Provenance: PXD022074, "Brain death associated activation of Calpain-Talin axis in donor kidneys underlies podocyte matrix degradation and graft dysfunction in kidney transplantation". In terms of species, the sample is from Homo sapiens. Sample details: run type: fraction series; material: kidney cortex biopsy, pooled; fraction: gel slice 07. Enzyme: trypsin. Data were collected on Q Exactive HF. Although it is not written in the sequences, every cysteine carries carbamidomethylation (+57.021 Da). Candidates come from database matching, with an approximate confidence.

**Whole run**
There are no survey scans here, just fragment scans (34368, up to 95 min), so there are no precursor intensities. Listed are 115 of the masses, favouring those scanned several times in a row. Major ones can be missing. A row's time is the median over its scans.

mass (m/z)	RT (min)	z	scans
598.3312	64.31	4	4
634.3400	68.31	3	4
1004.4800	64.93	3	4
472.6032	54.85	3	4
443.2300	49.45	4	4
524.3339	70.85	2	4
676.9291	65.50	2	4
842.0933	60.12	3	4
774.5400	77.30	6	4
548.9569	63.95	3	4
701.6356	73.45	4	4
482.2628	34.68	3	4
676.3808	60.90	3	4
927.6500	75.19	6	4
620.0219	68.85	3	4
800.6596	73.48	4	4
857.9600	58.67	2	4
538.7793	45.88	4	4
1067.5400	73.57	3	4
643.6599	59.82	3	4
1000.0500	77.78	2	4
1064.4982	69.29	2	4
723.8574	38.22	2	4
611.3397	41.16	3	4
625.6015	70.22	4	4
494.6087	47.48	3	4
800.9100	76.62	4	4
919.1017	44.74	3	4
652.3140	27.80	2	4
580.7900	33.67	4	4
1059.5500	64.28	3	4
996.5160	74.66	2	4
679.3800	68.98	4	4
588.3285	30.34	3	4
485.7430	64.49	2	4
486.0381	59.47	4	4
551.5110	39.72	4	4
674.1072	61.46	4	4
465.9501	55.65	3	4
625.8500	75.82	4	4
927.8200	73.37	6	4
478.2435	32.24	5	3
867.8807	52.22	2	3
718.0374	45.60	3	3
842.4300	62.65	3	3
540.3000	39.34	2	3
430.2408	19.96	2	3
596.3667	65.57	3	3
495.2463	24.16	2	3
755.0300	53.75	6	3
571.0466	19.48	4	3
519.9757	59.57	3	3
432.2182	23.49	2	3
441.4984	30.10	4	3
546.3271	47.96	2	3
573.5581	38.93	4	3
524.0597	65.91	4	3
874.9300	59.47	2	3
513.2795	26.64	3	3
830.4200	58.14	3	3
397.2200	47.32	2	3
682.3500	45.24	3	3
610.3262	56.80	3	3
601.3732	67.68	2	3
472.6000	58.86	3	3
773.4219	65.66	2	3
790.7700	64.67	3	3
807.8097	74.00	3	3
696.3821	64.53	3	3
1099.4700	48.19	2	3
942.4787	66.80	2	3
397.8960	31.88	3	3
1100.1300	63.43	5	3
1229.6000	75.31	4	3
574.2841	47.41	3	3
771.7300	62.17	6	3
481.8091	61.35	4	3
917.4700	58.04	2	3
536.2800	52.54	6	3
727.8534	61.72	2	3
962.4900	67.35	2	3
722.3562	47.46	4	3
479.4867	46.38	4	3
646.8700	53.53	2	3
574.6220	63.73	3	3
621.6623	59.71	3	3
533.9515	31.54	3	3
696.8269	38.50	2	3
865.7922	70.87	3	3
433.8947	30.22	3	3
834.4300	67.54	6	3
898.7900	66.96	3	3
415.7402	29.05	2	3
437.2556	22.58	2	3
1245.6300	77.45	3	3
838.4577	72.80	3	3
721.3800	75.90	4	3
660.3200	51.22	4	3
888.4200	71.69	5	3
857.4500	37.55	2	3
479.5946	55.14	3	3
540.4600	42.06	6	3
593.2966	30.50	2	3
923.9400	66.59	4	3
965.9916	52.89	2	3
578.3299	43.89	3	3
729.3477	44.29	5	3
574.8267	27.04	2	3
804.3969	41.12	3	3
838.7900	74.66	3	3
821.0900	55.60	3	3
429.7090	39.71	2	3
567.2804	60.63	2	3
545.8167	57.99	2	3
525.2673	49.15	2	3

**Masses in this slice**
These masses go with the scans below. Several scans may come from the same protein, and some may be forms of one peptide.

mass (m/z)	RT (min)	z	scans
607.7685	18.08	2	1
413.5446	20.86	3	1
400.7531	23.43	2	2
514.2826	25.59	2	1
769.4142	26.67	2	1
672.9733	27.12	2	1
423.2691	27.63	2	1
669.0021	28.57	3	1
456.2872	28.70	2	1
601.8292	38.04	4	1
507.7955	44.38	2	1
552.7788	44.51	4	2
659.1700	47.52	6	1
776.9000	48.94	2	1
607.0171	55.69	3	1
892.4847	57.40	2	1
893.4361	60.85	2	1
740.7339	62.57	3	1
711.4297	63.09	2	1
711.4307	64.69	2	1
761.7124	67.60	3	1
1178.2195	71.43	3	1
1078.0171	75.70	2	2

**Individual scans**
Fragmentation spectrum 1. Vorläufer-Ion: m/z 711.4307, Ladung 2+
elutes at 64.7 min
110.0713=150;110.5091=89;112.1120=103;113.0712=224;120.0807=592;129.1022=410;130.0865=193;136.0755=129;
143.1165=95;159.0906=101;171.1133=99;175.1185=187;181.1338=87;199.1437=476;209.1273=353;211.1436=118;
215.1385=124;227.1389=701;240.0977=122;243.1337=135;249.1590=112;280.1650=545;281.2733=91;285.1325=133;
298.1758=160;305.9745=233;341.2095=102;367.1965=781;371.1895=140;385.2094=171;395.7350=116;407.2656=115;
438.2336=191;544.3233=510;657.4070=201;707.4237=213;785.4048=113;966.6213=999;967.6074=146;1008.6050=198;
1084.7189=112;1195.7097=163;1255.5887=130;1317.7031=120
Top hit: [Delta:H(2)C(2)]-LSASAPLVIHFLK
Confidence in the match: good, 85%
Protein: Cadherin-16 (CDH16, O75309)
Peak annotations: 966.6213 y8, 367.1965 b4-18, 227.1389 b2, 120.0807 immonium F, 280.1650 b3-18, 544.3233 y4, 199.1437 a2, 129.1022 y1-18, 209.1273 b2-18, 707.4237 int PLVIHF, 657.4070 y5, 130.0865 y1-17, 438.2336 b5-18, 385.2094 b4, 1195.7097 y11, 298.1758 b3, 110.0713 immonium H, 285.1325 int HF, 211.1436 int PL, 407.2656 y3, 112.1120 a1

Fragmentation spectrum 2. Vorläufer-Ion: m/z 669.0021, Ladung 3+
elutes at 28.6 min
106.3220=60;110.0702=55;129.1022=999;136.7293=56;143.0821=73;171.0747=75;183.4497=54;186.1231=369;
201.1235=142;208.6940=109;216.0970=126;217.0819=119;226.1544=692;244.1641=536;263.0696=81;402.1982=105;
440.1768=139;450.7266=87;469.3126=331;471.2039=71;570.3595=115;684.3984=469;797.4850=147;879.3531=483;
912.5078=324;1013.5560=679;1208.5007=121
Top hit: GKSESQM[Oxidation]DITDINTPKPK
Confidence in the match: firm, 99%
Protein: Neprilysin (MME, P08473)
Peak annotations: 129.1022 y1-18, 226.1544 y2-18, 1013.5560 y9, 244.1641 y2, 879.3531 b8, 684.3984 y6, 186.1231 b2, 469.3126 y4, 912.5078 y8, 797.4850 y7, 440.1768 b8^2, 216.0970 int SQ, 1208.5007 b11, 217.0819 int SE, 570.3595 y5, 402.1982 b4, 263.0696 int M[Oxidation]D

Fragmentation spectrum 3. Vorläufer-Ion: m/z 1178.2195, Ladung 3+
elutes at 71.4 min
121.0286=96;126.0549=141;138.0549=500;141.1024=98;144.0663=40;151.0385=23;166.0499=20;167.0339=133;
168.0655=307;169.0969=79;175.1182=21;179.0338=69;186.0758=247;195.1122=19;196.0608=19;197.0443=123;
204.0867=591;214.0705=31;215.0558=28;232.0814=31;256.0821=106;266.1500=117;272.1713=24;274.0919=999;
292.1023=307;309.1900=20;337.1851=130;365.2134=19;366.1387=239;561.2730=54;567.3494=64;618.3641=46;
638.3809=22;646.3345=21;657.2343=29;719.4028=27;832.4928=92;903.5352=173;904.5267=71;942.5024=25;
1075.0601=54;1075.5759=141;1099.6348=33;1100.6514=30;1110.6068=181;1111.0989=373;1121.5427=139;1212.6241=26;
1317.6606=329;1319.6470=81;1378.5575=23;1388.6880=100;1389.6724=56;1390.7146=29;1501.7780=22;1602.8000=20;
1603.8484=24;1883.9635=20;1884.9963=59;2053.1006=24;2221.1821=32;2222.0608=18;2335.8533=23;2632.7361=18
Top hit: APPAPALTLAPVPSQYLCTPR with O-linked sugar of composition HexNAc2Hex2NeuAc2 (+1312.455 Da) (unlocalised)
Confidence in the match: good, 90%
Protein: Cadherin-16 (CDH16, O75309)
Peak annotations: 274.0919 ox NeuAc-H2O, 204.0867 ox HexNAc, 138.0549 ox HexNAc fragment, 1111.0989 Y0^2+i, 1317.6606 y11, 168.0655 ox HexNAc-2H2O, 292.1023 ox NeuAc, 186.0758 ox HexNAc-H2O, 366.1387 ox HexHexNAc, 1110.6068 Y0^2, 903.5352 b10, 1121.5427 y9, 337.1851 b4, 266.1500 b3, 1388.6880 y12, 141.1024 a2, 832.4928 b9, 169.0969 b2, 567.3494 int PALTLA, 561.2730 y9^2, 1075.0601 y20^2, 618.3641 b7, 144.0663 ox HexNAc fragment, 1099.6348 b12, 657.2343 ox HexHexNAcNeuAc, 719.4028 b8, 942.5024 y17^2, 272.1713 y2, 1501.7780 y13, 175.1182 y1, 646.3345 y5, 309.1900 a4, 195.1122 int PP

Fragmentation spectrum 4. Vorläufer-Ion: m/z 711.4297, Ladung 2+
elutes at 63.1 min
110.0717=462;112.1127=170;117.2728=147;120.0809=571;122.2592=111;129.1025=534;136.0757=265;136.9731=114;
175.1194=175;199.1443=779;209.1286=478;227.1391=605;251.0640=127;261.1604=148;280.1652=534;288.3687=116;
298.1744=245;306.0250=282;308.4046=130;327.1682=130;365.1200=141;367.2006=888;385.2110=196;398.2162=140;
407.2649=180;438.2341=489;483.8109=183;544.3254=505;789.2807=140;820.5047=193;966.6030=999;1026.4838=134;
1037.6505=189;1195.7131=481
The same precursor as scan 1, but 2 min earlier. Recurring here: that scan's b2, b3, b4, y3, y4, y8 and y11.
Top hit: [Delta:H(2)C(2)]-LSASAPLVIHFLK
Confidence in the match: good, 85%
Protein: Cadherin-16 (CDH16, O75309)
Peak annotations: 966.6030 y8, 367.2006 b4-18, 199.1443 a2, 227.1391 b2, 120.0809 immonium F, 280.1652 b3-18, 129.1025 y1-18, 544.3254 y4, 438.2341 b5-18, 1195.7131 y11, 209.1286 b2-18, 110.0717 immonium H, 298.1744 b3, 385.2110 b4, 1037.6505 y9, 483.8109 y8^2, 407.2649 y3, 112.1127 a1, 261.1604 int FL, 398.2162 int IHF, 327.1682 int ASAP

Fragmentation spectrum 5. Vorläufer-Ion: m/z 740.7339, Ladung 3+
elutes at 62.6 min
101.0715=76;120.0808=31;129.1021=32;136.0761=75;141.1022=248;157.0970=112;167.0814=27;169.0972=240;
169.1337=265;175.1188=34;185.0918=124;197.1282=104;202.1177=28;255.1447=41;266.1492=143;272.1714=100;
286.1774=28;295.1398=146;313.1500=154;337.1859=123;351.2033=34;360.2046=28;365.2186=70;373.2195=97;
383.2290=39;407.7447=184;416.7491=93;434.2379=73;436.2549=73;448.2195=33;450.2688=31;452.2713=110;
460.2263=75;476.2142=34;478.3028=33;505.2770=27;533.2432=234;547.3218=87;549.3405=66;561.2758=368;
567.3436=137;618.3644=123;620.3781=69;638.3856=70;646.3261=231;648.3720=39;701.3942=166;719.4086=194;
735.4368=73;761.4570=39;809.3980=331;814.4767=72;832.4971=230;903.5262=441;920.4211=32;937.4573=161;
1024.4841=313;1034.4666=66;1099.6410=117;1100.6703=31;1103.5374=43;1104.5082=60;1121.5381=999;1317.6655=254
Top hit: APPAPALTLAPVPSQYLCTPR
Confidence in the match: good, 95%
Protein: Cadherin-16 (CDH16, O75309)
Peak annotations: 1121.5381 y9, 903.5262 b10, 561.2758 y9^2, 809.3980 y6, 1024.4841 y8, 169.1337 int PV-28, 1317.6655 y11, 141.1022 a2, 169.0972 b2, 533.2432 y4, 646.3261 y5, 832.4971 b9, 719.4086 b8, 701.3942 b8-18, 937.4573 y7, 313.1500 int PSQ, 295.1398 int PSQ-18, 266.1492 b3, 185.0918 int PS, 337.1859 b4, 618.3644 b7, 1099.6410 b12, 157.0970 int PS-28, 197.1282 int PV, 272.1714 y2, 373.2195 y3, 547.3218 int PPAPAL, 101.0715 immonium Q, 136.0761 immonium Y, 460.2263 y7-18^2, 434.2379 b5, 814.4767 b9-18, 365.2186 int APVP, 1104.5082 y9-17, 1103.5374 y9-18, 255.1447 y2-17, 383.2290 int PALT, 476.2142 int PSQY, 175.1188 y1, 920.4211 y7-17, 450.2688 int PAPAL, 286.1774 int ALT, 505.2770 b6, 167.0814 int PS-18

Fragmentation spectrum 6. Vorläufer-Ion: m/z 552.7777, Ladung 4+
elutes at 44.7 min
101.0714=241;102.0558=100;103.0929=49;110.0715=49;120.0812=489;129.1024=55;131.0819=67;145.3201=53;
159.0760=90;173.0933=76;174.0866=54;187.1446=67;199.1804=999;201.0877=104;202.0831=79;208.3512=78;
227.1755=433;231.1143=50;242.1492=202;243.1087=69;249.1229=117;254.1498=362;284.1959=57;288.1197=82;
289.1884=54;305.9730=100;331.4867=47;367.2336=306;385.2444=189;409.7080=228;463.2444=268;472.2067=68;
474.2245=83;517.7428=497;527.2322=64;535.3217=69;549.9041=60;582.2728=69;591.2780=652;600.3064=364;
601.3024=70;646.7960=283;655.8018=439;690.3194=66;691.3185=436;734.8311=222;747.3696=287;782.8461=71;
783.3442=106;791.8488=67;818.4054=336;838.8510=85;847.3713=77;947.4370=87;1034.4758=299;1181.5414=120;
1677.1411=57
Top hit: IIGTLQNSAEFSEAFHCRK
Confidence in the match: firm, 99%
Protein: Neprilysin (MME, P08473)
Peak annotations: 199.1804 a2, 591.2780 y9^2, 517.7428 y8^2, 120.0812 immonium F, 655.8018 y10^2, 691.3185 y11^2, 227.1755 b2, 600.3064 y4, 818.4054 y6, 367.2336 b4-18, 1034.4758 y8, 747.3696 y5, 646.7960 y10-18^2, 463.2444 y3, 101.0714 immonium Q, 409.7080 y6^2, 734.8311 y12^2, 242.1492 int LQ, 385.2444 b4, 1181.5414 y9, 783.3442 y13-17^2, 201.0877 int AE, 102.0558 immonium E, 159.0760 int GT, 947.4370 y7, 474.2245 y7^2, 288.1197 int SAE, 202.0831 int NS, 847.3713 y14-17^2, 173.0933 int AE-28, 782.8461 y13-18^2, 582.2728 y9-18^2, 243.1087 int QN, 131.0819 int GT-28, 791.8488 y13^2, 284.1959 b3, 129.1024 y1-18, 174.0866 int NS-28, 110.0715 immonium H

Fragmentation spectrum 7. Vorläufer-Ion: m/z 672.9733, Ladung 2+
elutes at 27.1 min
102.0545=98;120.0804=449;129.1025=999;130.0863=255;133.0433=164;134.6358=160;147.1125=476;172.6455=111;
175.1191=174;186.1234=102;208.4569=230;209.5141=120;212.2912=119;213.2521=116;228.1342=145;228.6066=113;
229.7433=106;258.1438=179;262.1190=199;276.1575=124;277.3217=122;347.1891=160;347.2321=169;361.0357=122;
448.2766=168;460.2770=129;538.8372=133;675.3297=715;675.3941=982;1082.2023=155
Top hit: not identified

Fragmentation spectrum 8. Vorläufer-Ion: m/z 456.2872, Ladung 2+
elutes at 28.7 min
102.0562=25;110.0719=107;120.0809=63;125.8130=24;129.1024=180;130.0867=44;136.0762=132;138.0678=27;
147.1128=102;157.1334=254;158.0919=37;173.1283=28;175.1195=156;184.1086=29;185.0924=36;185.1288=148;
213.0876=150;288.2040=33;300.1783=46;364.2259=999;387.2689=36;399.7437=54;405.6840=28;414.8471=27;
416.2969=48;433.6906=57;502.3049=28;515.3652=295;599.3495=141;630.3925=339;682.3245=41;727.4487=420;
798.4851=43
Top hit: IAPDVLRK
Confidence in the match: firm, 99%
Protein: AP-3 complex subunit beta-1 (AP3B1, O00203) (or a close relative)
Peak annotations: 364.2259 y6^2, 727.4487 y6, 630.3925 y5, 515.3652 y4, 157.1334 a2, 129.1024 y1-18, 213.0876 int PD, 185.1288 b2, 147.1128 y1, 399.7437 y7^2, 416.2969 y3, 130.0867 y1-17, 798.4851 y7, 185.0924 int PD-28

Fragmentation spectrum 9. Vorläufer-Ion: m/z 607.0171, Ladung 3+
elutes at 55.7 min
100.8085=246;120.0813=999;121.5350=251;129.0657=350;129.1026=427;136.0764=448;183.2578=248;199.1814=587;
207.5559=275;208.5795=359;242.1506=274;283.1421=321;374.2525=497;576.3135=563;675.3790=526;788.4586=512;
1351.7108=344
Top hit: ILQIAESYLIVSDKAR
Confidence in the match: good, 90%
Protein: Tubulin-specific chaperone D (TBCD, Q9BTW9)
Peak annotations: 199.1814 a2, 576.3135 y5, 675.3790 y6, 788.4586 y7, 374.2525 y3, 136.0764 immonium Y, 1351.7108 y12, 242.1506 int LQ

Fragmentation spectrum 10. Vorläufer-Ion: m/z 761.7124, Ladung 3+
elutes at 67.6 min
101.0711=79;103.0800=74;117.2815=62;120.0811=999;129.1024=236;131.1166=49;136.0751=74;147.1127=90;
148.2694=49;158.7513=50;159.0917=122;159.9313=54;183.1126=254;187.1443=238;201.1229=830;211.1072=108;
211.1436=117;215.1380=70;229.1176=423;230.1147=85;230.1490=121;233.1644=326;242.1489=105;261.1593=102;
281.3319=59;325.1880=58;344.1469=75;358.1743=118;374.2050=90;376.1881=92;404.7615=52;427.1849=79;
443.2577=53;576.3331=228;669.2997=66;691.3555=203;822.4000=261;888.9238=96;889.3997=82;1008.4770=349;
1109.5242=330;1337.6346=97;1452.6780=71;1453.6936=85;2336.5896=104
Top hit: EVFIQTLDDLTWMDAETKK
Confidence in the match: firm, 99%
Protein: Neprilysin (MME, P08473)
Peak annotations: 120.0811 immonium F, 201.1229 a2, 229.1176 b2, 1008.4770 y8, 1109.5242 y9, 233.1644 int FI-28, 822.4000 y7, 187.1443 int TL-28, 129.1024 y1-18, 576.3331 y5, 691.3555 y6, 159.0917 immonium W, 230.1490 int TK, 358.1743 b3-18, 211.1072 b2-18, 242.1489 int IQ, 261.1593 int FI, 1337.6346 y11, 888.9238 y15-18^2, 376.1881 b3, 147.1127 y1, 230.1147 int QT, 101.0711 immonium Q, 344.1469 int LDD, 215.1380 int TL

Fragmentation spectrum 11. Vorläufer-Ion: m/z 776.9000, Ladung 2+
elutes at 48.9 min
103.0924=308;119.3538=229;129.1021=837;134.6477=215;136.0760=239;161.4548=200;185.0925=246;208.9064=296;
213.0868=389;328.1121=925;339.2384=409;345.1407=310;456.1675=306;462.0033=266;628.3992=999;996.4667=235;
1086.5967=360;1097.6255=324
Top hit: DPDQPADSVPLKATV
Confidence in the match: good, 90%
Protein: Cadherin-16 (CDH16, O75309)
Peak annotations: 628.3992 y6, 328.1121 b3, 339.2384 int PLK, 213.0868 b2, 1097.6255 y11, 456.1675 b4, 185.0925 a2

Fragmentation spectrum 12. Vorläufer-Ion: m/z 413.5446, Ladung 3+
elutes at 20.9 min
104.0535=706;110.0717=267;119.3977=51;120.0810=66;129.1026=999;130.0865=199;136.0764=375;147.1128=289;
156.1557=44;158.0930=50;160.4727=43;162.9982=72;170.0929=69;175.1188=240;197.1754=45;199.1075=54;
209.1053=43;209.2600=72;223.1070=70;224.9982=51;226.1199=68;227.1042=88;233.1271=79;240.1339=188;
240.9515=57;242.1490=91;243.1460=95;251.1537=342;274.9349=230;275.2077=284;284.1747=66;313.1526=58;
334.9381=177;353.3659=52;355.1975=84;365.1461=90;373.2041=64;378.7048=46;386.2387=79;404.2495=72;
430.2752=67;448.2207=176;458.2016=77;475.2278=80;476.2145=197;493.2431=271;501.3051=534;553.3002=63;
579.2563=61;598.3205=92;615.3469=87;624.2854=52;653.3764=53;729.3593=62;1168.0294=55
Top hit: KNSYMNPEKK
Confidence in the match: firm, 99%
Protein: Neprilysin (MME, P08473)
Peak annotations: 129.1026 y1-18, 104.0535 immonium M, 501.3051 y4, 136.0764 immonium Y, 251.1537 y4^2, 147.1128 y1, 275.2077 y2, 493.2431 b4, 130.0865 y1-17, 476.2145 b4-17, 243.1460 b2, 598.3205 y5-17, 242.1490 y4-18^2, 365.1461 int NSY, 227.1042 int PE, 615.3469 y5, 355.1975 int PEK, 475.2278 b4-18, 386.2387 y3-18, 404.2495 y3, 226.1199 b2-17, 729.3593 y6-17, 313.1526 b3-17, 199.1075 int PE-28, 624.2854 b5

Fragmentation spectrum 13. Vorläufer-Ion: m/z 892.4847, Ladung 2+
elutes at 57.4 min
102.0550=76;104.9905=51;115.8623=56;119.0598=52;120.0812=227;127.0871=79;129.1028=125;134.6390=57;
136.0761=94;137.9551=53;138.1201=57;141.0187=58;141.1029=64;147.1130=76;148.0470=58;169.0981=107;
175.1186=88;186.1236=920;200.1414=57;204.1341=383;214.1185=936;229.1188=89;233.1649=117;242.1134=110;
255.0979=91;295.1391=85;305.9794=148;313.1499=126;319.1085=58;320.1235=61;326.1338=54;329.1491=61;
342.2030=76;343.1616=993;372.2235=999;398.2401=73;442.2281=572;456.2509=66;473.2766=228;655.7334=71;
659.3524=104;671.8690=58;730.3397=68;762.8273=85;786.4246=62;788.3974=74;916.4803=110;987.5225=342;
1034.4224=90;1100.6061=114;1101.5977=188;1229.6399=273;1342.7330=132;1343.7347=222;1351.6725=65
Top hit: NVEVIELAKEWTPAGK
Confidence in the match: firm, 99%
Protein: AP-3 complex subunit beta-1 (AP3B1, O00203)
Peak annotations: 372.2235 y4, 343.1616 b3, 214.1185 b2, 186.1236 a2, 442.2281 b4, 204.1341 y2, 987.5225 y9, 1229.6399 y11, 473.2766 y5, 1342.7330 y12, 129.1028 y1-18, 1100.6061 y10, 916.4803 y8, 169.0981 int PA, 659.3524 y6, 229.1188 int VE, 147.1130 y1, 342.2030 int EVI, 102.0550 immonium E, 788.3974 y7, 456.2509 y5-17, 141.1029 int PA-28, 671.8690 y12^2, 326.1338 b3-17

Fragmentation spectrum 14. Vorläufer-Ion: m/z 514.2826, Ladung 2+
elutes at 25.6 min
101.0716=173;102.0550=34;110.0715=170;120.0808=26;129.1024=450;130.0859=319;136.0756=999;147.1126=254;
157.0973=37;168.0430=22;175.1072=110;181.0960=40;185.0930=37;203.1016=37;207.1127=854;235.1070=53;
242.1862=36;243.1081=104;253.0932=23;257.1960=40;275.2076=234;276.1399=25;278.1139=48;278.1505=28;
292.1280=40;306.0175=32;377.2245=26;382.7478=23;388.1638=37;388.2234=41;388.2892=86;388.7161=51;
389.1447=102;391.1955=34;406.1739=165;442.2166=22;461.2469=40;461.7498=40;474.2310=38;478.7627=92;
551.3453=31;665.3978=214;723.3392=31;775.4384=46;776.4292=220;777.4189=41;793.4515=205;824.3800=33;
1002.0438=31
Top hit: AYQNYIKK
Confidence in the match: firm, 99%
Protein: Neprilysin (MME, P08473)
Peak annotations: 136.0756 immonium Y, 207.1127 a2, 129.1024 y1-18, 130.0859 y1-17, 147.1126 y1, 275.2076 y2, 776.4292 y6-17, 665.3978 y5, 793.4515 y6, 101.0716 immonium Q, 406.1739 int YQN, 243.1081 int QN, 478.7627 y7^2, 388.2892 y3, 235.1070 b2, 388.7161 y6-17^2, 278.1139 int NY, 292.1280 int YQ, 257.1960 y2-18, 242.1862 int IK, 391.1955 int NYI

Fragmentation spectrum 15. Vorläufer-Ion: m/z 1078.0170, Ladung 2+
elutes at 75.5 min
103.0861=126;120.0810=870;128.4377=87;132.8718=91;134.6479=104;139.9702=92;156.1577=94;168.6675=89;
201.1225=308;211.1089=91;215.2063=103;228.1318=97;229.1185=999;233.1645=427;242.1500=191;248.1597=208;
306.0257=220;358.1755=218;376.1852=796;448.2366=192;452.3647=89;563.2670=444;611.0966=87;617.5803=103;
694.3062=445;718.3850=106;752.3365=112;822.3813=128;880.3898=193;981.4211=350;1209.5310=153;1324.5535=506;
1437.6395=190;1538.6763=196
Compared with scan 10, this peptide measures about 128.10 Da lighter. The peaks in common include scan 10's b2 and b3. Shifted by that mass: scan 10's y5 to 448.2366 (y4 here), y6 to 563.2670 (y5 here), y7 to 694.3062 (y6 here), y8 to 880.3898 (y7 here), y9 to 981.4211 (y8 here).
Top hit: EVFIQTLDDLTWMDAETK
Confidence in the match: firm, 99%
Protein: Neprilysin (MME, P08473)
Peak annotations: 229.1185 b2, 120.0810 immonium F, 376.1852 b3, 1324.5535 y11, 694.3062 y6, 563.2670 y5, 981.4211 y8, 201.1225 a2, 358.1755 b3-18, 248.1597 y2, 1538.6763 y13, 880.3898 y7, 448.2366 y4, 242.1500 int IQ, 1437.6395 y12, 1209.5310 y10, 718.3850 b6, 211.1089 b2-18

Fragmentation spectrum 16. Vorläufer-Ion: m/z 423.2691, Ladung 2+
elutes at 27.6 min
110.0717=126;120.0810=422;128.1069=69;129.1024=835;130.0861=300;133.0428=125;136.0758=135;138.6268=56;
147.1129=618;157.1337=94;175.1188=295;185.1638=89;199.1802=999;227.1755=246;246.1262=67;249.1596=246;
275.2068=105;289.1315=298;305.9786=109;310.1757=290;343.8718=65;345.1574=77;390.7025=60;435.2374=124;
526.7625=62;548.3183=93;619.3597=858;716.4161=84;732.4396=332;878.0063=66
Top hit: LLALCKK
Confidence in the match: firm, 99%
Protein: Tubulin-specific chaperone D (TBCD, Q9BTW9)
Peak annotations: 199.1802 a2, 619.3597 y5, 129.1024 y1-18, 147.1129 y1, 732.4396 y6, 130.0861 y1-17, 289.1315 int CK, 227.1755 b2, 133.0428 immonium C(cam), 435.2374 y3, 275.2068 y2, 548.3183 y4, 345.1574 int ALC

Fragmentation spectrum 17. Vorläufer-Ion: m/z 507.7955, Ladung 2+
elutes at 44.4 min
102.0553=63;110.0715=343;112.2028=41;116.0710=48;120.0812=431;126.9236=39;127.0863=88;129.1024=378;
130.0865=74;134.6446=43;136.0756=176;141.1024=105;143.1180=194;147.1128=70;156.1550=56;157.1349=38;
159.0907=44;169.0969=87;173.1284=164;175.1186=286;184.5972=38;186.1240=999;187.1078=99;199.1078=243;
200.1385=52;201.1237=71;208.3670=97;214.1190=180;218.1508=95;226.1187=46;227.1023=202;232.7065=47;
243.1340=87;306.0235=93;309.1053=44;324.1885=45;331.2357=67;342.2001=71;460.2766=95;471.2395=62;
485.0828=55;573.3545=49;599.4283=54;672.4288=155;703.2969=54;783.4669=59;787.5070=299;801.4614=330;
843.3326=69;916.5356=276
Compared with scan 13, the neutral mass is about 769.38 Da lighter. Shared peaks include scan 13's b2 and y1. Moved by the same mass: that scan's y9 to 218.1508 (y2 here), y10 to 331.2357 (y3 here), y12 to 573.3545 (y5 here).
Top hit: NVEVIELAK
Confidence in the match: firm, 99%
Protein: AP-3 complex subunit beta-1 (AP3B1, O00203)
Peak annotations: 186.1240 a2, 129.1024 y1-18, 801.4614 y7, 214.1190 b2, 672.4288 y6, 218.1508 y2, 460.2766 y4, 130.0865 y1-17, 342.2001 int EVI, 201.1237 y2-17, 147.1128 y1, 331.2357 y3, 102.0553 immonium E, 783.4669 y7-18, 200.1385 y2-18, 573.3545 y5

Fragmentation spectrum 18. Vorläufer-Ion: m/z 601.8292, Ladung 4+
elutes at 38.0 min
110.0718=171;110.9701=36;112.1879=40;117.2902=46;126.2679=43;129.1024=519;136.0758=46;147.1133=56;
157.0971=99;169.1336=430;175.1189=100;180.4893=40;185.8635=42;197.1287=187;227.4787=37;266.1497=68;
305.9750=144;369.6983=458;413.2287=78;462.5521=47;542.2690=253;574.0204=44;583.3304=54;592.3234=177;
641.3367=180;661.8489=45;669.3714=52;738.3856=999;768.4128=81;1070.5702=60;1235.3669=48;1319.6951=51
Top hit: GVAGLRDGKEVTPVSSIPVETHR
Confidence in the match: good, 90%
Protein: Endoplasmic reticulum transmembrane helix translocase (ATP13A1, Q9HD20)
Peak annotations: 738.3856 y6, 129.1024 a2, 369.6983 y6^2, 169.1336 int PV-28, 542.2690 y4, 197.1287 int PV, 641.3367 y5, 592.3234 b12^2, 110.0718 immonium H, 175.1189 y1, 157.0971 b2, 768.4128 b16-18^2, 413.2287 y3, 669.3714 b7, 661.8489 y12^2

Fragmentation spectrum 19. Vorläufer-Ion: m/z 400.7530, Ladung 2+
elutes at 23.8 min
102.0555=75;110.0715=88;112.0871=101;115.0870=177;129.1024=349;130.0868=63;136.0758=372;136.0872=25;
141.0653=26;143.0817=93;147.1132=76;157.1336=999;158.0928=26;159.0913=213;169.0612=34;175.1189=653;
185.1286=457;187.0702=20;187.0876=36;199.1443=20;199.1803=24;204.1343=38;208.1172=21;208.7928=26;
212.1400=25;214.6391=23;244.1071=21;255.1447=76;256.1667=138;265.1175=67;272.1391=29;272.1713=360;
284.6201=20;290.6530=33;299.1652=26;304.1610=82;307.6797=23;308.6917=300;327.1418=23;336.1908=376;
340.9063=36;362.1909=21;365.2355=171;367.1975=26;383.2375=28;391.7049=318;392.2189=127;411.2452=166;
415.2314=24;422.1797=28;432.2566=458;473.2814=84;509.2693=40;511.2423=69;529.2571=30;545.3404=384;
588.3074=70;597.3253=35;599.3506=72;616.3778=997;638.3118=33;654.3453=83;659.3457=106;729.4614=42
Top hit: ALAIKER
Confidence in the match: firm, 99%
Protein: Neprilysin (MME, P08473)
Peak annotations: 157.1336 a2, 616.3778 y5, 175.1189 y1, 432.2566 y3, 185.1286 b2, 545.3404 y4, 308.6917 y5^2, 365.2355 y6^2, 256.1667 b3, 112.0871 immonium R-17, 304.1610 y2, 102.0555 immonium E, 599.3506 y5-17, 729.4614 y6, 158.0928 y1-17, 415.2314 y3-17

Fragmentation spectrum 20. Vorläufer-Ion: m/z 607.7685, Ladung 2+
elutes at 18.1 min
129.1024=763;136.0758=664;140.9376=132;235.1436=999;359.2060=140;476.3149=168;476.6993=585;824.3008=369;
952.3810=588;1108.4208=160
Top hit: YVKDCNCQK
Confidence in the match: good, 90%
Protein: Multimerin-2 (MMRN2, Q9H8L6)
Peak annotations: 235.1436 a2, 129.1024 y1-18, 136.0758 immonium Y, 952.3810 y7, 476.6993 y7^2, 824.3008 y6

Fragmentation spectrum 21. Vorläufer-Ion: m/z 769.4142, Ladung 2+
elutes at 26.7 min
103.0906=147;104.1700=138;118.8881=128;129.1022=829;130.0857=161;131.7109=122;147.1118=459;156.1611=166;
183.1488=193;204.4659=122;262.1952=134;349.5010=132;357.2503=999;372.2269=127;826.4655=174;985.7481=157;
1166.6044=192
Top hit: KKDPDQPADSVPLK
Confidence in the match: good, 90%
Protein: Cadherin-16 (CDH16, O75309)
Peak annotations: 357.2503 y3, 129.1022 y1-18, 147.1118 y1, 1166.6044 y11, 826.4655 y8, 130.0857 y1-17, 372.2269 b3

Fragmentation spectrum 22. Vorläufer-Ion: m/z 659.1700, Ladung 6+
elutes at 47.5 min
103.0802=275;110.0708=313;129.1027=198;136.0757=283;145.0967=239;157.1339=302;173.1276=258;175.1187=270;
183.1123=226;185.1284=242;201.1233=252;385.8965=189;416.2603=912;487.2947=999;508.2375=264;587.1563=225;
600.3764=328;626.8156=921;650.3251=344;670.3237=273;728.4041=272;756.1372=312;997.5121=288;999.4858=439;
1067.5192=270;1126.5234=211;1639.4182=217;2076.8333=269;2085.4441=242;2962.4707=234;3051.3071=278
Top hit: VTALEQASEPPRPAEHLEPSHDAGREEAATTALAGLAR picked at isotope +1
Confidence in the match: tentative, 55%
Protein: Multimerin-2 (MMRN2, Q9H8L6), if the peptide is right
Peak annotations: 487.2947 y5, 416.2603 y4, 600.3764 y6, 110.0708 immonium H, 997.5121 y20^2, 175.1187 y1, 173.1276 a2, 201.1233 b2, 183.1123 b2-18

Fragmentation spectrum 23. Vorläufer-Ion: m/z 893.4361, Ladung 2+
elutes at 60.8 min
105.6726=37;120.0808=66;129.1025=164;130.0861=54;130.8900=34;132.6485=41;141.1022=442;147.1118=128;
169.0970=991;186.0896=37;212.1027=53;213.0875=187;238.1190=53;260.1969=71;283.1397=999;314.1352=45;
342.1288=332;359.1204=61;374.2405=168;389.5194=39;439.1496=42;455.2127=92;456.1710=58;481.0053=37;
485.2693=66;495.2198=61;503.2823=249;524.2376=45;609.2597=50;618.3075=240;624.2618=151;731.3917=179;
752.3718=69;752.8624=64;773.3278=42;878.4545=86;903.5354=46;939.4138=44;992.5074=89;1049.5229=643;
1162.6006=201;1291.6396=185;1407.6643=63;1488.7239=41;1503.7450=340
Top hit: unidentified

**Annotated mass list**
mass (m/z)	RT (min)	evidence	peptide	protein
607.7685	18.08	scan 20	YVKDCNCQK	MMRN2
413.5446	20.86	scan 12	KNSYMNPEKK	MME
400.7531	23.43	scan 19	ALAIKER	MME
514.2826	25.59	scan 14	AYQNYIKK	MME
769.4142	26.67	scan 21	KKDPDQPADSVPLK	CDH16
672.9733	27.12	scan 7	unlabelled	-
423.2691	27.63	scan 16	LLALCKK	TBCD
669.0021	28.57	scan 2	GKSESQM[Oxidation]DITDINTPKPK	MME
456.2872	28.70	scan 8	IAPDVLRK	AP3B1 (or a close relative)
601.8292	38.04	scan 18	GVAGLRDGKEVTPVSSIPVETHR	ATP13A1
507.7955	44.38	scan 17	NVEVIELAK	AP3B1
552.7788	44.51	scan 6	IIGTLQNSAEFSEAFHCRK	MME
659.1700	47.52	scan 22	VTALEQASEPPRPAEHLEPSHDAGREEAATTALAGLAR picked at isotope +1 (uncertain)	MMRN2, if the peptide is right
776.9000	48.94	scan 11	DPDQPADSVPLKATV	CDH16
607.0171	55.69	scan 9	ILQIAESYLIVSDKAR	TBCD
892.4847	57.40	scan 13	NVEVIELAKEWTPAGK	AP3B1
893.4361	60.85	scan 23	unlabelled	-
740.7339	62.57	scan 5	APPAPALTLAPVPSQYLCTPR	CDH16
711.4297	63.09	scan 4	[Delta:H(2)C(2)]-LSASAPLVIHFLK	CDH16
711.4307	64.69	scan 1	[Delta:H(2)C(2)]-LSASAPLVIHFLK	CDH16
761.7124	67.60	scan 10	EVFIQTLDDLTWMDAETKK	MME
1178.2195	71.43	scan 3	APPAPALTLAPVPSQYLCTPR, carrying O-linked sugar of composition HexNAc2Hex2NeuAc2 (+1312.455 Da) at an undetermined site	CDH16
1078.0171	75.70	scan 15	EVFIQTLDDLTWMDAETK	MME

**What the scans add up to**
- Scans 1, 3, 4, 5, 11 and 21: 4 peptides of Cadherin-16 (CDH16, O75309). These scans cover residues 646-679 and 813-829 of its 829 residues.
- Scans 2, 6, 10, 12, 14, 15 and 19: 7 peptides of Neprilysin (MME, P08473). These scans cover residues 2-19, 449-467, 473-479, 661-668 and 719-746 of its 750 residues.
- Scans 8, 13 and 17: 3 peptides of AP-3 complex subunit beta-1 (AP3B1, O00203). These scans cover residues 513-520 and 650-665 of its 1094 residues. 1 of the peptides could also come from a close relative.
- Scans 9 and 16: 2 peptides of Tubulin-specific chaperone D (TBCD, Q9BTW9). These scans cover residues 189-204 and 1071-1077 of its 1192 residues.